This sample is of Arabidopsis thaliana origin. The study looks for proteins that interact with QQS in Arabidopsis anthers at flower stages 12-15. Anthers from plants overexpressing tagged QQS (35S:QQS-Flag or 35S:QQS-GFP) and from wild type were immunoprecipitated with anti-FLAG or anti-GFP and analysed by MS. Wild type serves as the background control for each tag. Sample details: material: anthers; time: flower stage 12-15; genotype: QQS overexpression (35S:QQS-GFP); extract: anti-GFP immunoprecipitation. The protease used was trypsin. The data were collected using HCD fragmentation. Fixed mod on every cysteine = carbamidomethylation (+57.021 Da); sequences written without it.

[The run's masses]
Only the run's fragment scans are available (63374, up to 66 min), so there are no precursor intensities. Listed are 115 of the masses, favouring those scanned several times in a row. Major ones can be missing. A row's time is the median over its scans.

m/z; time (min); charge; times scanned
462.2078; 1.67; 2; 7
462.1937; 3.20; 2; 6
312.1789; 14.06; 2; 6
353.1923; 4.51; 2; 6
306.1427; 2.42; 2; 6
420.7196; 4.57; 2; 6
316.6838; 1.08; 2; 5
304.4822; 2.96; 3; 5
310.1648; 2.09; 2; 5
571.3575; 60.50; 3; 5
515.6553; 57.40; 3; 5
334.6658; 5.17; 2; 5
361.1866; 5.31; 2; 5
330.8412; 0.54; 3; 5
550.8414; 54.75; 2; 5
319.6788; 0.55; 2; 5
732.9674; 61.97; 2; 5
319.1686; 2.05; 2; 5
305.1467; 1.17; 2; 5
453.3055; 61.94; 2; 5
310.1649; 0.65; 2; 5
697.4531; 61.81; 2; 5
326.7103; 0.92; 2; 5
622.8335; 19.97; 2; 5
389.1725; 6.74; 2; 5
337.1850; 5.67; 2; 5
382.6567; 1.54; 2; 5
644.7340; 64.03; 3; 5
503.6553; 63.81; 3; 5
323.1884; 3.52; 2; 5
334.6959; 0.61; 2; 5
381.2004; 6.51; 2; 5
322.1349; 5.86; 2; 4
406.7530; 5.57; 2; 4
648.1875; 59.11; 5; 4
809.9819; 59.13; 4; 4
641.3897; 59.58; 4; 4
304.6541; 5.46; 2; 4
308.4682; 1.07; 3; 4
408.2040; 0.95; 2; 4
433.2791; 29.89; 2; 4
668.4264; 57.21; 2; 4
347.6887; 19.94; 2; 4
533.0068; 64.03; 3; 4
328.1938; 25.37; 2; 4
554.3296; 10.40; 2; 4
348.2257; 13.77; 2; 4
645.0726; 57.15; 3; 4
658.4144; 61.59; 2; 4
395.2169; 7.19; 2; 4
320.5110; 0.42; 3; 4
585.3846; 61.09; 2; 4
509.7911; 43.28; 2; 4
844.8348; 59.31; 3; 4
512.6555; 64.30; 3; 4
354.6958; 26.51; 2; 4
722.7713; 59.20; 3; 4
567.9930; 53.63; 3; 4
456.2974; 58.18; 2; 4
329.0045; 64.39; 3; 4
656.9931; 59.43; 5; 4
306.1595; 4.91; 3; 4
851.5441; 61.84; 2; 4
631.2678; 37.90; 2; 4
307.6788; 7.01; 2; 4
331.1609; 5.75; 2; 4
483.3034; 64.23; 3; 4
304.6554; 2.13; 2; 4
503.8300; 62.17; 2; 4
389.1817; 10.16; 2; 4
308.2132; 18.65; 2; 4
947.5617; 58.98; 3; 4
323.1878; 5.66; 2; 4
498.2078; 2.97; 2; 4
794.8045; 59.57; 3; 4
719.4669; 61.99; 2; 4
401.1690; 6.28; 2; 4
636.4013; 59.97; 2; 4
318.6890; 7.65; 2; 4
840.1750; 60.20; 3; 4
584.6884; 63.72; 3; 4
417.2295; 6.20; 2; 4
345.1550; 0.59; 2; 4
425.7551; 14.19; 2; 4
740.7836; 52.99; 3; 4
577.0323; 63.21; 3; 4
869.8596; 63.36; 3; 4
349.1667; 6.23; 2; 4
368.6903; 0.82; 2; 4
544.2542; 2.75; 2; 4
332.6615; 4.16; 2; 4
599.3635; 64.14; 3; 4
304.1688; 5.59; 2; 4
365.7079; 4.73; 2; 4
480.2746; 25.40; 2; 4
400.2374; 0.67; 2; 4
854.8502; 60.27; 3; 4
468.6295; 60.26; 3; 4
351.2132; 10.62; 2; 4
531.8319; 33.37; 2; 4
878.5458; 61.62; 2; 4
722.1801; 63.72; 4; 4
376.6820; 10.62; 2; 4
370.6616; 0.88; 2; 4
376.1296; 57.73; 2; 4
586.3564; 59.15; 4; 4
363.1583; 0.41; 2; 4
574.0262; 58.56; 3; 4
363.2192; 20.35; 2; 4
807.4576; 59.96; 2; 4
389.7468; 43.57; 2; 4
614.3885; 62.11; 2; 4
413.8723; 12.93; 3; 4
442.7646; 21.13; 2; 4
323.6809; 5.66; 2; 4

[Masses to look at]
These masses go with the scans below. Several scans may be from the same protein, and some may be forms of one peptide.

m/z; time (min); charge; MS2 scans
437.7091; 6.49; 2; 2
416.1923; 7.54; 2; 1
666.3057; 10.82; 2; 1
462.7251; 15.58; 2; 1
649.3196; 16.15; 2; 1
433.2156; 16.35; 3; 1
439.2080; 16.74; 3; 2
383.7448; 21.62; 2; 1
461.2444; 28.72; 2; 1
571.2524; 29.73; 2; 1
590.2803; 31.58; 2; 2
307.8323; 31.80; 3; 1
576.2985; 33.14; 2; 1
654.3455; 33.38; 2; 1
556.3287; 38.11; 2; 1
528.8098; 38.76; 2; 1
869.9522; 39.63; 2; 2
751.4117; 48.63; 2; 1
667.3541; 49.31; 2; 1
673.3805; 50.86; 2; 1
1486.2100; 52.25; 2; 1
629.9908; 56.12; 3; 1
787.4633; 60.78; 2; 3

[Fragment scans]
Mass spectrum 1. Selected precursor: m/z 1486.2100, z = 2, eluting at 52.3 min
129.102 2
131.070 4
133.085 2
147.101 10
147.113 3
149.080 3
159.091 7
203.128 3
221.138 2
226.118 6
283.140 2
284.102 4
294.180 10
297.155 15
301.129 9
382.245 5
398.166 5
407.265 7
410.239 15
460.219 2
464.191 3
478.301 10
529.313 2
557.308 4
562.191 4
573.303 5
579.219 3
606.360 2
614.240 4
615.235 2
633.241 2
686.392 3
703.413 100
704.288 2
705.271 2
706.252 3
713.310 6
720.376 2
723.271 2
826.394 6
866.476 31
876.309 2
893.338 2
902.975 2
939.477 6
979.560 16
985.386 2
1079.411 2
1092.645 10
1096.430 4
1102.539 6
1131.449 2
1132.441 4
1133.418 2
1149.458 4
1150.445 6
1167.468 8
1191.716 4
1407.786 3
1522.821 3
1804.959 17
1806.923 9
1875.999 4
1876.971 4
Candidates:
1. WNYDGSSTGQAPGQDSEVILYPQAIFK 0.99
Source protein: Glutamine synthetase cytosolic isozyme 1-2 (GLN1-2, Q8LCE1)
Assigned peaks: 703.413 = y6, 866.476 = y7, 1804.959 = y16, 979.560 = y8, 410.239 = internal PQAI, 297.155 = internal QAP, 478.301 = y4, 294.180 = y2, 1092.645 = y9, 301.129 = b2, 1167.468 = b11, 159.091 = immonium W, 407.265 = y3, 226.118 = internal PQ, 1150.445 = b11-NH3, 398.166 = internal PGQD, 557.308 = internal PQAIF, 1149.458 = b11-H2O, 284.102 = b2-NH3, 1096.430 = b10, 614.240 = internal PGQDSE, 1191.716 = y10, 562.191 = b4-NH3, 686.392 = y6-NH3, 579.219 = b4, 1407.786 = y12, 147.113 = y1, 464.191 = b3, 1522.821 = y13, 706.252 = b6-NH3, 606.360 = y5, 460.219 = internal YPQA, 129.102 = y1-H2O, 893.338 = b8-H2O, 902.975 = y16++, 1079.411 = b10-NH3, 723.271 = b6, 283.140 = internal PGQ

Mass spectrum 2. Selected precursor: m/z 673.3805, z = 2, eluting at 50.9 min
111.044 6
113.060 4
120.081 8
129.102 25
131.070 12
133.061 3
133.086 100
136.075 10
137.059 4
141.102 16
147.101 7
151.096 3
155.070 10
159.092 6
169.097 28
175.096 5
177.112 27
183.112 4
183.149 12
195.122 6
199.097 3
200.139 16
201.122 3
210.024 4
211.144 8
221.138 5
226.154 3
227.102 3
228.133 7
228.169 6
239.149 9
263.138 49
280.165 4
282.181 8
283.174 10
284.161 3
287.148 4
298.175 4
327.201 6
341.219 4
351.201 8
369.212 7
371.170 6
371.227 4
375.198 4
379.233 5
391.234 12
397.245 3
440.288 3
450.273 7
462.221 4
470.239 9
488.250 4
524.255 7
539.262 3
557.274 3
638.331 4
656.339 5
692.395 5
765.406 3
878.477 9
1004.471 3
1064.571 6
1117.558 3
Candidates:
1. APISVWTTVKPF 0.99
Source protein: Mitochondrial dicarboxylate/tricarboxylate transporter DTC (DTC, Q9C5M0)
Assigned peaks: 263.138 = y2, 169.097 = b2, 141.102 = a2, 391.234 = y3, 878.477 = y7, 282.181 = b3, 351.201 = b4-H2O, 120.081 = immonium F, 369.212 = b4, 450.273 = b5-H2O, 1064.571 = y9, 159.092 = immonium W, 692.395 = y6, 280.165 = internal PIS-H2O, 298.175 = internal PIS, 341.219 = a4, 488.250 = internal VWTT, 397.245 = internal PISV

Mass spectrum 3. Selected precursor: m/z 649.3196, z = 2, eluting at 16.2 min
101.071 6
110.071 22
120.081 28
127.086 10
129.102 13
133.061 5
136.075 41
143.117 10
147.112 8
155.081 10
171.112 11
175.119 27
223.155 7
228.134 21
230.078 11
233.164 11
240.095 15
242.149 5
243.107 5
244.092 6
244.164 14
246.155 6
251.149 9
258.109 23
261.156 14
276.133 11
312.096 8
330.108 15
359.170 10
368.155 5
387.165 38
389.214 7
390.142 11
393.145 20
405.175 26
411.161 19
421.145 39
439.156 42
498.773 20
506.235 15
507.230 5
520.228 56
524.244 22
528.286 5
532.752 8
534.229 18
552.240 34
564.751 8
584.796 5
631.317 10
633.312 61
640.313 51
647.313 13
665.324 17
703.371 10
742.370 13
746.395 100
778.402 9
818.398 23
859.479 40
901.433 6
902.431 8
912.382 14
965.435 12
Candidates:
1. EGDHIIIGQCR 0.50
2. EGDHLIIGQCR 0.50
The sequence fits with Ile and with Leu.
Source protein: Small ribosomal subunit protein uS17z (RPS11A, P16181)
Assigned peaks, taking the likeliest candidate: 746.395 = y6, 633.312 = y5, 520.228 = y4, 640.313 = prec-H2O++, 439.156 = b4, 859.479 = y7, 421.145 = b4-H2O, 552.240 = b5, 175.119 = y1, 110.071 = immonium H, 524.244 = a5, 498.773 = y8++, 411.161 = a4, 534.229 = b5-H2O, 665.324 = b6, 647.313 = b6-H2O, 171.112 = internal IG, 143.117 = internal IG-CO, 251.149 = internal HI, 778.402 = b7, 223.155 = internal HI-CO, 101.071 = immonium Q, 584.796 = y10++

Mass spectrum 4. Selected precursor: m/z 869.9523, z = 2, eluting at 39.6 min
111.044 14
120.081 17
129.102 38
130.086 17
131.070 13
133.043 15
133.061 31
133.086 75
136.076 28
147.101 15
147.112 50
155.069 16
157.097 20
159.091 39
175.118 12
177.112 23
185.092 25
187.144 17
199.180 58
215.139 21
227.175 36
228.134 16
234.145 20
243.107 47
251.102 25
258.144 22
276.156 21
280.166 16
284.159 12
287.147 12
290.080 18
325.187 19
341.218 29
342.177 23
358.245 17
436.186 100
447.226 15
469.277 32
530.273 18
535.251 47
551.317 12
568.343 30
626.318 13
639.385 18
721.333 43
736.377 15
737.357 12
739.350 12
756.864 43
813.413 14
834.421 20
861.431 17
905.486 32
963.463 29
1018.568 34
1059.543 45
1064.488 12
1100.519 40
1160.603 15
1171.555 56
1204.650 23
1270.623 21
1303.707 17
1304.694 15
Candidates:
1. LINQVAHEIWVCEK 0.99
Source protein: ABC transporter F family member 1 (ABCF1, Q9FJH6)
Assigned peaks: 436.186 = y3, 199.180 = a2, 1171.555 = y9, 147.112 = y1, 243.107 = internal NQ, 535.251 = y4, 721.333 = y5, 756.864 = y12++, 1100.519 = y8, 159.091 = immonium W, 129.102 = y1-H2O, 227.175 = b2, 1018.568 = b9, 469.277 = b4, 905.486 = b8, 568.343 = b5, 963.463 = y7, 341.218 = b3, 342.177 = internal NQV, 1204.650 = b10, 258.144 = y2-H2O, 276.156 = y2, 1270.623 = y10, 834.421 = y6, 290.080 = internal CE, 639.385 = b6, 130.086 = y1-NH3, 1303.707 = b11, 861.431 = prec-NH3++, 228.134 = internal IN, 133.043 = immonium C(cam), 813.413 = y13++, 551.317 = b5-NH3

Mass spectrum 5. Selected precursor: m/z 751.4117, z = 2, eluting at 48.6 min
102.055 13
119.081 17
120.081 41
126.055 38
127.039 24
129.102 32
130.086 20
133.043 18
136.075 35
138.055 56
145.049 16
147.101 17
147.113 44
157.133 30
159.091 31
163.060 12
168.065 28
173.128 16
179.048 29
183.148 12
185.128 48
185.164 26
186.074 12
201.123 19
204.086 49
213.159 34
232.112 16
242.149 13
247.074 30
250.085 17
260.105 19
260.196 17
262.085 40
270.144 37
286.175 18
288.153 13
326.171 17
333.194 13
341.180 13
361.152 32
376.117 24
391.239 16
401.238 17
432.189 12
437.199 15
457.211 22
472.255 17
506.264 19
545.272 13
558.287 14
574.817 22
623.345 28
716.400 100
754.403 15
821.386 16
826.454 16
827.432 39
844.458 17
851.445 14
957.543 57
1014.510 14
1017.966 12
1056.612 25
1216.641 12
Candidates:
1. LATCVIQPIDMIK 0.99
Source protein: Mitochondrial dicarboxylate/tricarboxylate transporter DTC (DTC, Q9C5M0)
Assigned peaks: 716.400 = y6, 957.543 = y8, 185.128 = b2, 147.113 = y1, 827.432 = y7-NH3, 129.102 = y1-H2O, 361.152 = internal TCV, 157.133 = a2, 1056.612 = y9, 457.211 = internal PIDM, 130.086 = y1-NH3, 506.264 = y4, 286.175 = b3, 133.043 = immonium C(cam), 844.458 = y7, 326.171 = internal PID, 260.196 = y2, 826.454 = y7-H2O, 391.239 = y3, 545.272 = b5, 1216.641 = y10, 432.189 = internal ATCV

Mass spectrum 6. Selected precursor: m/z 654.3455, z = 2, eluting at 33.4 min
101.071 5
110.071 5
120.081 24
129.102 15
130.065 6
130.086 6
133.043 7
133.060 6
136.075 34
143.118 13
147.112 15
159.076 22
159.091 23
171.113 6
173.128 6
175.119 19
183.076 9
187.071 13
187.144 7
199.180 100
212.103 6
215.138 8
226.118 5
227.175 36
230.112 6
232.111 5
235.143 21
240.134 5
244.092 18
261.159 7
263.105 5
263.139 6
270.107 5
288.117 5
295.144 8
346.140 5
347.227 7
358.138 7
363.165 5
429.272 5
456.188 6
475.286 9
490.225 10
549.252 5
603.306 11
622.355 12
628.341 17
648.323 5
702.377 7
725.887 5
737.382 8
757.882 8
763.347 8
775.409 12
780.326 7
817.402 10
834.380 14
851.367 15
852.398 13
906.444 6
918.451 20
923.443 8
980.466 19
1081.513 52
Candidates:
1. IITGADDFGASLK 0.99
Source protein: DNA damage-repair/toleration protein DRT102 (DRT102, Q05212)
Assigned peaks: 199.180 = a2, 1081.513 = y11, 227.175 = b2, 120.081 = immonium F, 980.466 = y10, 129.102 = y1-H2O, 147.112 = y1, 622.355 = y6, 475.286 = y5, 737.382 = y7, 923.443 = y9, 347.227 = y3, 230.112 = internal TGA, 130.086 = y1-NH3, 212.103 = internal TGA-H2O, 363.165 = internal FGAS
Probably co-isolated: DAGFTDVIAEDR/2 at m/z 654.81, with 175.119 = y1, 187.071 = b2, 244.092 = b3, 490.225 = y4, 603.306 = y5, 702.377 = y6, 817.402 = y7, 918.451 = y8

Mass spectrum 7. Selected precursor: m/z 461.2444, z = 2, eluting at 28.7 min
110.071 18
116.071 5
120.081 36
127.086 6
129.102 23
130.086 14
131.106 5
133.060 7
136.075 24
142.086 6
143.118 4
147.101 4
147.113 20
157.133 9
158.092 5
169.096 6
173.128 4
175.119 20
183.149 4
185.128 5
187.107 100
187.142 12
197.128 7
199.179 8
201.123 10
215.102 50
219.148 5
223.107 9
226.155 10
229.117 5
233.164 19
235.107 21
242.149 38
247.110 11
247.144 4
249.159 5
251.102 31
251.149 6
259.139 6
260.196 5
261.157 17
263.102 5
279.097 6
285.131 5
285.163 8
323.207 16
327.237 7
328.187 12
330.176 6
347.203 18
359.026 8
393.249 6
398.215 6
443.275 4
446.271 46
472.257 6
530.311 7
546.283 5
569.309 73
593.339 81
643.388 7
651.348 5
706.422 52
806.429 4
Candidates:
1. DYLHFVK 0.95
Source protein: Small ribosomal subunit protein uS17z (RPS11A, P16181) (or a close relative)
Assigned peaks: 120.081 = immonium F, 251.102 = a2, 136.075 = immonium Y, 129.102 = y1-H2O, 147.113 = y1, 110.071 = immonium H, 130.086 = y1-NH3, 530.311 = y4, 643.388 = y5, 393.249 = y3, 279.097 = b2

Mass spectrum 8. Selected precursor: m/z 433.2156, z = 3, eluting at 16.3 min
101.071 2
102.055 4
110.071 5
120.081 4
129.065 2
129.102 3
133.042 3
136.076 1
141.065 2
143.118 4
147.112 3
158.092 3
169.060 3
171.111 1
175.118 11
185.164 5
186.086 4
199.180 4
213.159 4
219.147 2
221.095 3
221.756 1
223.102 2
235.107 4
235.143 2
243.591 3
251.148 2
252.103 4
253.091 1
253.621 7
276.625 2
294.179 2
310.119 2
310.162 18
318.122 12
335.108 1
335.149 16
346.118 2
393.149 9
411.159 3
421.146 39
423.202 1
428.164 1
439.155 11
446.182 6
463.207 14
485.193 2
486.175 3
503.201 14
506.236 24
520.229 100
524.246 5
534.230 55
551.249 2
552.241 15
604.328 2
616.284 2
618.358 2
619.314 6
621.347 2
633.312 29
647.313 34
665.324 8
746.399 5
Candidates:
1. EGDHIIIGQCR 0.50
2. EGDHLIIGQCR 0.50
The sequence fits with Ile and with Leu.
Source protein: Small ribosomal subunit protein uS17z (RPS11A, P16181)
Assigned peaks, taking the likeliest candidate: 520.229 = y4, 534.230 = b5-H2O, 421.146 = b4-H2O, 647.313 = b6-H2O, 633.312 = y5, 335.149 = y2, 552.241 = b5, 463.207 = y3, 503.201 = y4-NH3, 318.122 = y2-NH3, 175.118 = y1, 439.155 = b4, 665.324 = b6, 446.182 = y3-NH3, 524.246 = a5, 746.399 = y6, 110.071 = immonium H, 186.086 = internal GQ, 143.118 = internal IG-CO, 252.103 = y4-NH3++, 102.055 = a1, 169.060 = b2-H2O, 411.159 = a4, 158.092 = y1-NH3, 133.042 = immonium C(cam), 101.071 = immonium Q, 616.284 = y5-NH3, 276.625 = b5++, 346.118 = internal GQC, 251.148 = internal HI, 171.111 = internal IG, 253.091 = internal DH

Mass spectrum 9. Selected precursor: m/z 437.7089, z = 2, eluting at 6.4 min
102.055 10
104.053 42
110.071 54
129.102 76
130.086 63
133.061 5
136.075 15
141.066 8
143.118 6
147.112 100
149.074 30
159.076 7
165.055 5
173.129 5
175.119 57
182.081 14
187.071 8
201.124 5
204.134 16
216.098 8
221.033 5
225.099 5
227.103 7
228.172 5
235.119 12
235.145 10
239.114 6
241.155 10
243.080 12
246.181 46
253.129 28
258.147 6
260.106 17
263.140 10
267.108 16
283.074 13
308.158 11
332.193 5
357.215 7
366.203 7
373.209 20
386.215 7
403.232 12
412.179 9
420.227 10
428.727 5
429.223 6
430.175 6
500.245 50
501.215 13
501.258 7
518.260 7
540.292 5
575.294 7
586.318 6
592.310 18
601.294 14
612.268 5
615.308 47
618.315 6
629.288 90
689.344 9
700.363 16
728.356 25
Candidates:
1. MQPDAQGK 0.99
Source protein: Mitochondrial dicarboxylate/tricarboxylate transporter DTC (DTC, Q9C5M0)
Assigned peaks: 147.112 = y1, 129.102 = y1-H2O, 130.086 = y1-NH3, 500.245 = y5-H2O, 615.308 = y6, 104.053 = immonium M, 260.106 = b2, 204.134 = y2, 243.080 = b2-NH3, 403.232 = y4, 308.158 = y6++, 412.179 = internal QPDA, 518.260 = y5, 332.193 = y3

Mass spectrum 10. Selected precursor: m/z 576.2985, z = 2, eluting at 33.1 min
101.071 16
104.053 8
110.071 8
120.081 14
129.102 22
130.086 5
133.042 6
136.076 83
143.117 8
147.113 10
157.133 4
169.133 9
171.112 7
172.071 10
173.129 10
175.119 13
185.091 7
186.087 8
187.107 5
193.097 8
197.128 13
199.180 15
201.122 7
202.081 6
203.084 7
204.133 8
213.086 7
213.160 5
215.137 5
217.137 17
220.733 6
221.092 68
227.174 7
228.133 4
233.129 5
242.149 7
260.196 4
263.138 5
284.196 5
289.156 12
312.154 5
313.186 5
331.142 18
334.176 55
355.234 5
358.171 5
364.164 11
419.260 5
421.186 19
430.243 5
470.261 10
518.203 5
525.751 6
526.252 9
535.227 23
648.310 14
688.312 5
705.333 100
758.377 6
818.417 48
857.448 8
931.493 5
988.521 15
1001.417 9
Candidates:
1. YGLLGLNGCGK 0.99
Source protein: ABC transporter F family member 1 (ABCF1, Q9FJH6)
Assigned peaks: 705.333 = y7, 136.076 = immonium Y, 221.092 = b2, 334.176 = b3, 818.417 = y8, 535.227 = y5, 129.102 = y1-H2O, 421.186 = y4, 199.180 = internal LL-CO, 988.521 = y10, 648.310 = y6, 364.164 = y3, 147.113 = y1, 172.071 = internal NG, 193.097 = a2, 204.133 = y2, 143.117 = internal GL-CO, 227.174 = internal LL, 171.112 = internal GL, 203.084 = b2-H2O, 133.042 = immonium C(cam), 931.493 = y9, 688.312 = y7-NH3, 187.107 = y2-NH3, 518.203 = y5-NH3, 284.196 = internal GLL, 130.086 = y1-NH3, 228.133 = internal LN

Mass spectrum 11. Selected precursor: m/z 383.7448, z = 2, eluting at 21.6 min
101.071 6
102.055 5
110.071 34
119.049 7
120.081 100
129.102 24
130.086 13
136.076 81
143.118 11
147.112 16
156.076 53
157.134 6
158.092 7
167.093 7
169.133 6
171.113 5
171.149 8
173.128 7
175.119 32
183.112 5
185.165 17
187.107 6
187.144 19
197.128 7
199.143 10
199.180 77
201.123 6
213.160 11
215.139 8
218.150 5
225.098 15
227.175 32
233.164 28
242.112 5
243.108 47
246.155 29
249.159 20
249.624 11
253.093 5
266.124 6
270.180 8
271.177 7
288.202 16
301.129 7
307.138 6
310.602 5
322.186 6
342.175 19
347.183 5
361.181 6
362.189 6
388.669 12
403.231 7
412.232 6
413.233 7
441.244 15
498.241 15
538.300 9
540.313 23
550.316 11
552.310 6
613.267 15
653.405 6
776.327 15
Candidates:
1. ILVVVSH 0.99
Source protein: ABC transporter F family member 1 (ABCF1, Q9FJH6)
Assigned peaks: 199.180 = a2, 156.076 = y1, 243.108 = y2, 110.071 = immonium H, 227.175 = b2, 540.313 = y5, 342.175 = y3, 441.244 = y4, 225.098 = y2-H2O

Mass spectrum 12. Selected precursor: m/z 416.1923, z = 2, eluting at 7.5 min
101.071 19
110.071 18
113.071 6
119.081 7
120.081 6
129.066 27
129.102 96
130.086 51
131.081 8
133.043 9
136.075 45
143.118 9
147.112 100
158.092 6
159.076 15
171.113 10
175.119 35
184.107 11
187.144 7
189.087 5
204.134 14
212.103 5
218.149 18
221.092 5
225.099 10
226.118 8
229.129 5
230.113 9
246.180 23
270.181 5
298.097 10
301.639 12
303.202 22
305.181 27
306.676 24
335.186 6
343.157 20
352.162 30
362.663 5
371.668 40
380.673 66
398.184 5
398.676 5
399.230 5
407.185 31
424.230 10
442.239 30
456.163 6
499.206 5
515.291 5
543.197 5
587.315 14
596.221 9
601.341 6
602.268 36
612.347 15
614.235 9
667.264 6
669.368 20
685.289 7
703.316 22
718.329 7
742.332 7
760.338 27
Candidates:
1. AGTCHSAK 0.99
Source protein: Small ribosomal subunit protein uS17z (RPS11A, P16181) (or a close relative)
Assigned peaks: 147.112 = y1, 129.102 = y1-H2O, 380.673 = y7++, 130.086 = y1-NH3, 371.668 = y7-H2O++, 602.268 = y5, 407.185 = prec-H2O++, 352.162 = y6++, 442.239 = y4, 305.181 = y3, 760.338 = y7, 129.066 = b2, 703.316 = y6, 343.157 = y6-H2O++, 101.071 = a2, 110.071 = immonium H, 218.149 = y2, 159.076 = internal GT, 301.639 = y5++, 298.097 = internal CH, 424.230 = y4-H2O, 225.099 = internal HS, 133.043 = immonium C(cam), 596.221 = b6-H2O, 614.235 = b6, 230.113 = b3, 131.081 = internal GT-CO, 742.332 = y7-H2O, 456.163 = internal GTCH, 667.264 = b7-H2O, 212.103 = b3-H2O

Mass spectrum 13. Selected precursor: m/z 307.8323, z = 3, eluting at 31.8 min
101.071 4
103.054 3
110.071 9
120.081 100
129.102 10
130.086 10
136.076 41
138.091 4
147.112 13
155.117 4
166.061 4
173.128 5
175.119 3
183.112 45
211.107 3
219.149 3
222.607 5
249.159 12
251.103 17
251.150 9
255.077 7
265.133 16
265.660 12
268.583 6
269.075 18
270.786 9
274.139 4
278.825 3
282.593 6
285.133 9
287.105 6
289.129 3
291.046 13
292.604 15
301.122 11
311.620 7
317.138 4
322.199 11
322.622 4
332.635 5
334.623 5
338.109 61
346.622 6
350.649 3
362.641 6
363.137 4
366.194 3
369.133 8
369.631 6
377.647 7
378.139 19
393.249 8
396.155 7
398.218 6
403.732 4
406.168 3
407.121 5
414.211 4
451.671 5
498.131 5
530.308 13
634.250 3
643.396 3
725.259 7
Same neutral mass as scan 7, in a different charge state, but 3 min later. The peaks in common include scan 7's y1, y3, y4 and y5.
Candidates:
1. DYLHFVK 0.99
Source protein: Small ribosomal subunit protein uS17z (RPS11A, P16181) (or a close relative)
Assigned peaks: 120.081 = immonium F, 136.076 = immonium Y, 251.103 = a2, 530.308 = y4, 147.112 = y1, 265.660 = y4++, 322.199 = y5++, 129.102 = y1-H2O, 130.086 = y1-NH3, 110.071 = immonium H, 393.249 = y3, 398.218 = internal LHF, 403.732 = y6++, 414.211 = internal YLH, 643.396 = y5

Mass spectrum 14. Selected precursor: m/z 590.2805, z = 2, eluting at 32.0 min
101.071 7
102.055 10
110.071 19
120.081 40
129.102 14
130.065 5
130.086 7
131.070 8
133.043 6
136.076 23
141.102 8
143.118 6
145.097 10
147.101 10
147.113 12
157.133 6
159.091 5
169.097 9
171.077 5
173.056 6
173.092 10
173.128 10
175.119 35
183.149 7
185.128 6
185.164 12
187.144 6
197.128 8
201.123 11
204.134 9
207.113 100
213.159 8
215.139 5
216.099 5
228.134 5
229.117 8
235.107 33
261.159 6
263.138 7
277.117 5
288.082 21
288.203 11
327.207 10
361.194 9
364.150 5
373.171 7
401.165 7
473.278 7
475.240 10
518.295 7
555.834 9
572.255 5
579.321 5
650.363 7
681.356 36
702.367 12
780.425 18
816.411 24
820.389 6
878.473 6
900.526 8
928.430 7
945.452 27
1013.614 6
Candidates:
1. SFENLNNWR 0.99
Source protein: Ras-related protein RABG3c (RABG3C, Q9LW76) (or a close relative)
Assigned peaks: 207.113 = a2, 120.081 = immonium F, 175.119 = y1, 235.107 = b2, 945.452 = y7, 816.411 = y6, 702.367 = y5, 102.055 = immonium E, 475.240 = y3, 361.194 = y2, 928.430 = y7-NH3, 572.255 = y4-NH3, 277.117 = internal FE, 228.134 = internal NL, 364.150 = b3, 159.091 = immonium W

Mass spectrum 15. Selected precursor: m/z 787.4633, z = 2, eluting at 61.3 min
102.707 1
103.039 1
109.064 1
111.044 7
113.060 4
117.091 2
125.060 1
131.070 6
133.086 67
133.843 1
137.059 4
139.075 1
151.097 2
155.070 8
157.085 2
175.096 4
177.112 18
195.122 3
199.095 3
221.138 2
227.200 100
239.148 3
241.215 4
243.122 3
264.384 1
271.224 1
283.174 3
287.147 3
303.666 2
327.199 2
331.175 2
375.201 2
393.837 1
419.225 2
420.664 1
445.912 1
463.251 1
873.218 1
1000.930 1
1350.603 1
Candidates: unknown

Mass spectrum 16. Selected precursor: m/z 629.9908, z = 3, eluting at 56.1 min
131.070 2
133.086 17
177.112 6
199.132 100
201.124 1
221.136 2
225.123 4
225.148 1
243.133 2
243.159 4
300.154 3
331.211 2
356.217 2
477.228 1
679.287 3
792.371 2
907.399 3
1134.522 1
Candidates:
1. [Acetyl]-SLLADLVNLDISDNSEK 0.90
Source protein: Glutamine synthetase cytosolic isozyme 1-2 (GLN1-2, Q8LCE1)
Assigned peaks: 225.123 = b2-H2O, 679.287 = y6, 907.399 = y8, 356.217 = b3, 243.133 = b2, 792.371 = y7, 1134.522 = y10, 477.228 = y4

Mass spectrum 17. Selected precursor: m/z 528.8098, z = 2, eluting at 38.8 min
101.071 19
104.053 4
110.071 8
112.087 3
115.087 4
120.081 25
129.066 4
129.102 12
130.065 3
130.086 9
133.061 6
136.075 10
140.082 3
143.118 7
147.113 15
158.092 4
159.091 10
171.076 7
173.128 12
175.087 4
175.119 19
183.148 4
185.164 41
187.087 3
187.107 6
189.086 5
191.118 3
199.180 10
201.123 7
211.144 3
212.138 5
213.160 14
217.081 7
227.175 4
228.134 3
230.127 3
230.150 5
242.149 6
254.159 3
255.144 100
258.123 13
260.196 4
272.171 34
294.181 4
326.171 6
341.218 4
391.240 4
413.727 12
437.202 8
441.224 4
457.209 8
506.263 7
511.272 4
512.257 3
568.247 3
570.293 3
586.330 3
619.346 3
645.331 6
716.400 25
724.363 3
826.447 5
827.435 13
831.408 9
Against scan 5, the neutral mass is about 445.20 Da lighter. Recurring here: scan 5's y1, y2, y3, y4 and y6.
Candidates:
1. VIQPIDMIK 0.99
Source protein: Mitochondrial dicarboxylate/tricarboxylate transporter DTC (DTC, Q9C5M0)
Assigned peaks: 185.164 = a2, 716.400 = y6, 101.071 = immonium Q, 147.113 = y1, 213.160 = b2, 827.435 = y7-NH3, 413.727 = y7-H2O++, 129.102 = y1-H2O, 130.086 = y1-NH3, 457.209 = internal PIDM, 506.263 = y4, 326.171 = internal PID, 826.447 = y7-H2O, 260.196 = y2, 341.218 = b3, 391.240 = y3, 104.053 = immonium M, 570.293 = internal PIDMI, 619.346 = y5

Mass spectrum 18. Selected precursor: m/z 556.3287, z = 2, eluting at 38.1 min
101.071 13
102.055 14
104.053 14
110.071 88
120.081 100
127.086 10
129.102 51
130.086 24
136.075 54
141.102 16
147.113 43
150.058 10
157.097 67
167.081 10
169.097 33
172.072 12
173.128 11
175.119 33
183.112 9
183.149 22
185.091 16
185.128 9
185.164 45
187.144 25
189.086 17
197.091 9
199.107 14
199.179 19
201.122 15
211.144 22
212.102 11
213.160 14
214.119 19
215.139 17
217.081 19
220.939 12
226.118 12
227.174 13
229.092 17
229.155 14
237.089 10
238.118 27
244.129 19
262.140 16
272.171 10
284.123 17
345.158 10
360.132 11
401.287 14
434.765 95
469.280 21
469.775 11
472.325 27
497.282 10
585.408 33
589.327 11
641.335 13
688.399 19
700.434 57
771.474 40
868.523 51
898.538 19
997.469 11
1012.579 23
Candidates:
1. VGSPADLALIR 0.99
Source protein: Mitochondrial dicarboxylate/tricarboxylate transporter DTC (DTC, Q9C5M0)
Assigned peaks: 434.765 = y8++, 157.097 = b2, 700.434 = y6, 868.523 = y8, 129.102 = a2, 771.474 = y7, 585.408 = y5, 175.119 = y1, 472.325 = y4, 1012.579 = y10, 469.280 = y9-H2O++, 244.129 = b3, 284.123 = internal PAD, 401.287 = y3, 226.118 = b3-H2O

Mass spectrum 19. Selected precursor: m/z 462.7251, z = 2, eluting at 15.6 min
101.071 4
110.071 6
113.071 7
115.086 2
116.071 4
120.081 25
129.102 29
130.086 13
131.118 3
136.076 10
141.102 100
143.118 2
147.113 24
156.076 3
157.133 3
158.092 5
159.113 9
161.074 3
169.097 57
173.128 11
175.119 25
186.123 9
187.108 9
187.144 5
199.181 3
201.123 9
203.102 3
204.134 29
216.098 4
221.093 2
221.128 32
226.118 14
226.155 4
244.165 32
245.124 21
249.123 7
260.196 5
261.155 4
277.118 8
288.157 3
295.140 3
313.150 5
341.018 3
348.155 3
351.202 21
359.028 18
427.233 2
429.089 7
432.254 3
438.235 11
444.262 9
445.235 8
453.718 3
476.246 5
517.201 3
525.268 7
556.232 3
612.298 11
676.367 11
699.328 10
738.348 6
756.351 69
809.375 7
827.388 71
Candidates:
1. PAGSSSSFGK 0.99
Source protein: Small ribosomal subunit protein uS17z (RPS11A, P16181)
Assigned peaks: 141.102 = a2, 827.388 = y9, 756.351 = y8, 169.097 = b2, 129.102 = y1-H2O, 204.134 = y2, 120.081 = immonium F, 147.113 = y1, 351.202 = y3, 226.118 = b3, 130.086 = y1-NH3, 438.235 = y4, 612.298 = y6, 699.328 = y7, 187.108 = y2-NH3, 186.123 = y2-H2O, 525.268 = y5, 809.375 = y9-H2O, 738.348 = y8-H2O, 313.150 = b4, 216.098 = internal AGS, 453.718 = prec-H2O++, 556.232 = b7-H2O, 295.140 = b4-H2O

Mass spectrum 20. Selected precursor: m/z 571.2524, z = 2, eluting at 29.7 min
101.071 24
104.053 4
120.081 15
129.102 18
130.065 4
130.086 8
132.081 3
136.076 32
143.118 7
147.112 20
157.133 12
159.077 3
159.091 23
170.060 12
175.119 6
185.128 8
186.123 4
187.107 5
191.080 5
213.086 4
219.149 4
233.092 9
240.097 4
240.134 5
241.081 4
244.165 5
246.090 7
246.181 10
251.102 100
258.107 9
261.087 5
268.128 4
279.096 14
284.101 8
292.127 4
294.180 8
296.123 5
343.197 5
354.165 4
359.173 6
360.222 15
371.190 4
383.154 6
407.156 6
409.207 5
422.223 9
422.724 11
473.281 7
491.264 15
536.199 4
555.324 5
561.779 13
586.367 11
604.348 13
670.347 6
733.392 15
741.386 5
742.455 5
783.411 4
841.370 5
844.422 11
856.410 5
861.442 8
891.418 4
Candidates:
1. WNGDIM[Oxidation]DFK 0.98
Source protein: ABC transporter F family member 1 (ABCF1, Q9FJH6)
Assigned peaks: 159.091 = immonium W, 147.112 = y1, 129.102 = y1-H2O, 120.081 = immonium F, 130.086 = y1-NH3, 284.101 = b2-NH3, 294.180 = y2, 409.207 = y3, 841.370 = y7, 104.053 = immonium M, 891.418 = y8-CH4SO
Probably co-isolated: DYQELMNVK/2 at m/z 570.27, with 246.181 = y2, 279.096 = b2, 360.222 = y3, 407.156 = b3, 491.264 = y4, 536.199 = b4, 604.348 = y5, 733.392 = y6

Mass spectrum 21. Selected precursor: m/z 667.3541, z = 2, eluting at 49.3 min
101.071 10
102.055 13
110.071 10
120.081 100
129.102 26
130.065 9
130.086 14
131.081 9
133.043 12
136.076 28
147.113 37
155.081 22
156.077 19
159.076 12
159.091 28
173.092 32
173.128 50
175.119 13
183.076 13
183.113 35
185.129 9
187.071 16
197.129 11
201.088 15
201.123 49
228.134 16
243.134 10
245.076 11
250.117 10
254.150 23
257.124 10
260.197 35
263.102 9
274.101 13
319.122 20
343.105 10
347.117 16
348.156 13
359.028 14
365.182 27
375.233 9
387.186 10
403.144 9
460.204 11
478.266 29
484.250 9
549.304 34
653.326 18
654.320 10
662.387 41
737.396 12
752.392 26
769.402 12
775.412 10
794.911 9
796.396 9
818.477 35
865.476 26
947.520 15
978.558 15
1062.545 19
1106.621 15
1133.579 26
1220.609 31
Candidates:
1. ISADEGVLALW[Dioxidation]K 0.90
Source protein: Mitochondrial dicarboxylate/tricarboxylate transporter DTC (DTC, Q9C5M0)
Assigned peaks: 173.128 = a2, 201.123 = b2, 662.387 = y5, 147.113 = y1, 818.477 = y7, 183.113 = b2-H2O, 549.304 = y4, 1220.609 = y11, 478.266 = y3, 159.091 = immonium W, 365.182 = y2, 1133.579 = y10, 129.102 = y1-H2O, 254.150 = b3-H2O, 1062.545 = y9, 187.071 = internal AD, 947.520 = y8, 130.086 = y1-NH3, 102.055 = immonium E, 274.101 = internal SAD, 348.156 = y2-NH3, 159.076 = internal SA, 245.076 = internal DE, 387.186 = b4, 403.144 = internal SADE, 131.081 = internal SA-CO, 185.129 = internal LA

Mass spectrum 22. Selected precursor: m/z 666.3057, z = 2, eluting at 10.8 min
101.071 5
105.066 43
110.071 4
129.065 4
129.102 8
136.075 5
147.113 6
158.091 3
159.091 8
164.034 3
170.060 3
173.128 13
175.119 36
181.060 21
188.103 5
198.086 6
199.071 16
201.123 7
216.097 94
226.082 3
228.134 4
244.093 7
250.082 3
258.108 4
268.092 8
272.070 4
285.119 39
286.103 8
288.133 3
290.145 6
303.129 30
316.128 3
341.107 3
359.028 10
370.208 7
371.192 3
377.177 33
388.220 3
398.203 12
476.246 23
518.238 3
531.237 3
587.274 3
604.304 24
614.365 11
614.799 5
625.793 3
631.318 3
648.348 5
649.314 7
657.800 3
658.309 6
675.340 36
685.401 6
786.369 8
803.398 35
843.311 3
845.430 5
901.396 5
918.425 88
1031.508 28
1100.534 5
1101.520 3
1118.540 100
Candidates:
1. WEQEQISHM[Oxidation]K 0.35
2. ENDQCAPQTLR 0.15
More than one peptide fits the precursor and some of the fragments.
Source protein: ABC transporter F family member 1 (ABCF1, Q9FJH6), if the peptide is right
Assigned peaks, taking the likeliest candidate: 129.102 = y1-H2O, 159.091 = immonium W, 147.113 = y1, 901.396 = b7, 101.071 = immonium Q, 110.071 = immonium H, 288.133 = a2, 518.238 = y4, 371.192 = y6-H2O++, 316.128 = b2, 631.318 = y5, 657.800 = prec-NH3++

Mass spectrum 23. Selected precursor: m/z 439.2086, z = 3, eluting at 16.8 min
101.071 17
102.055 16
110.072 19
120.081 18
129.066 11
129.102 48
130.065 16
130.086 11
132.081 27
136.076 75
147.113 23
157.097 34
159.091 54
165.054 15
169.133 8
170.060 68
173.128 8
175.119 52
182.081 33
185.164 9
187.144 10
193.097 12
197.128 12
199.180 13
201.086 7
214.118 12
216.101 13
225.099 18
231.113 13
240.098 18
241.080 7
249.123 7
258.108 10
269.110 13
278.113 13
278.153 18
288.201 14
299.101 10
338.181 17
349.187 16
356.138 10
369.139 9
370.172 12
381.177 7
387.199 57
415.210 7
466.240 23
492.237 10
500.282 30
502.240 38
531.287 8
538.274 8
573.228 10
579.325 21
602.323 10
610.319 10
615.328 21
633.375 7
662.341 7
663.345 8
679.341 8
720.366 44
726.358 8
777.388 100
Candidates:
1. WEQEQISHMK 0.99
Source protein: ABC transporter F family member 1 (ABCF1, Q9FJH6)
Assigned peaks: 159.091 = immonium W, 129.102 = y1-H2O, 502.240 = y4, 147.113 = y1, 615.328 = y5, 110.072 = immonium H, 278.153 = y2, 101.071 = immonium Q, 102.055 = immonium E, 130.086 = y1-NH3, 573.228 = b4, 492.237 = y8-NH3++, 726.358 = y6-NH3, 415.210 = y3

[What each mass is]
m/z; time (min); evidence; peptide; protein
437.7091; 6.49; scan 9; MQPDAQGK; DTC
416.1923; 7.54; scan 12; AGTCHSAK; RPS11A (or a close relative)
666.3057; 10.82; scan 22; WEQEQISHM[Oxidation]K (only a guess); ABCF1, if the peptide is right
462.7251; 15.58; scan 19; PAGSSSSFGK; RPS11A
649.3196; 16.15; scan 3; EGDHIIIGQCR (I or L uncertain); RPS11A
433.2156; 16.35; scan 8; EGDHIIIGQCR (I or L uncertain); RPS11A
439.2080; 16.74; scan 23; WEQEQISHMK; ABCF1
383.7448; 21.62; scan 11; ILVVVSH; ABCF1
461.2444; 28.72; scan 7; DYLHFVK; RPS11A (or a close relative)
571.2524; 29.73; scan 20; WNGDIM[Oxidation]DFK; ABCF1
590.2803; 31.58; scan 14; SFENLNNWR; RABG3C (or a close relative)
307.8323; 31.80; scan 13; DYLHFVK; RPS11A (or a close relative)
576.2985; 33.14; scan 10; YGLLGLNGCGK; ABCF1
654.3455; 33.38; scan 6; IITGADDFGASLK; DRT102
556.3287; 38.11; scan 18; VGSPADLALIR; DTC
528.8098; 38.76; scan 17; VIQPIDMIK; DTC
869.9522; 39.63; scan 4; LINQVAHEIWVCEK; ABCF1
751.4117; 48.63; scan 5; LATCVIQPIDMIK; DTC
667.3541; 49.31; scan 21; ISADEGVLALW[Dioxidation]K; DTC
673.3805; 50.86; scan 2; APISVWTTVKPF; DTC
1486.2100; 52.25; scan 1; WNYDGSSTGQAPGQDSEVILYPQAIFK; GLN1-2
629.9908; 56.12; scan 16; [Acetyl]-SLLADLVNLDISDNSEK; GLN1-2
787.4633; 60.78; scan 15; no label; -

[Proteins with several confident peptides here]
- Scans 1 and 16: 2 peptides of Glutamine synthetase cytosolic isozyme 1-2 (GLN1-2, Q8LCE1). These scans cover residues 2-18 and 53-79 of its 356 residues.
- Scans 2, 5, 9, 17, 18 and 21: 6 peptides of Mitochondrial dicarboxylate/tricarboxylate transporter DTC (DTC, Q9C5M0). These scans cover residues 7-18, 27-39, 122-132, 157-168 and 235-242 of its 298 residues.
- Scans 3, 7, 8, 12, 13 and 19: 4 peptides of Small ribosomal subunit protein uS17z (RPS11A, P16181). These scans cover residues 73-80, 90-96, 120-130 and 145-154 of its 160 residues. 2 of the peptides could also come from a close relative.
- Scans 4, 10, 11, 20 and 23: 5 peptides of ABC transporter F family member 1 (ABCF1, Q9FJH6). These scans cover residues 97-107, 261-267, 314-323, 557-570 and 576-584 of its 595 residues. Scan 22 may belong here too.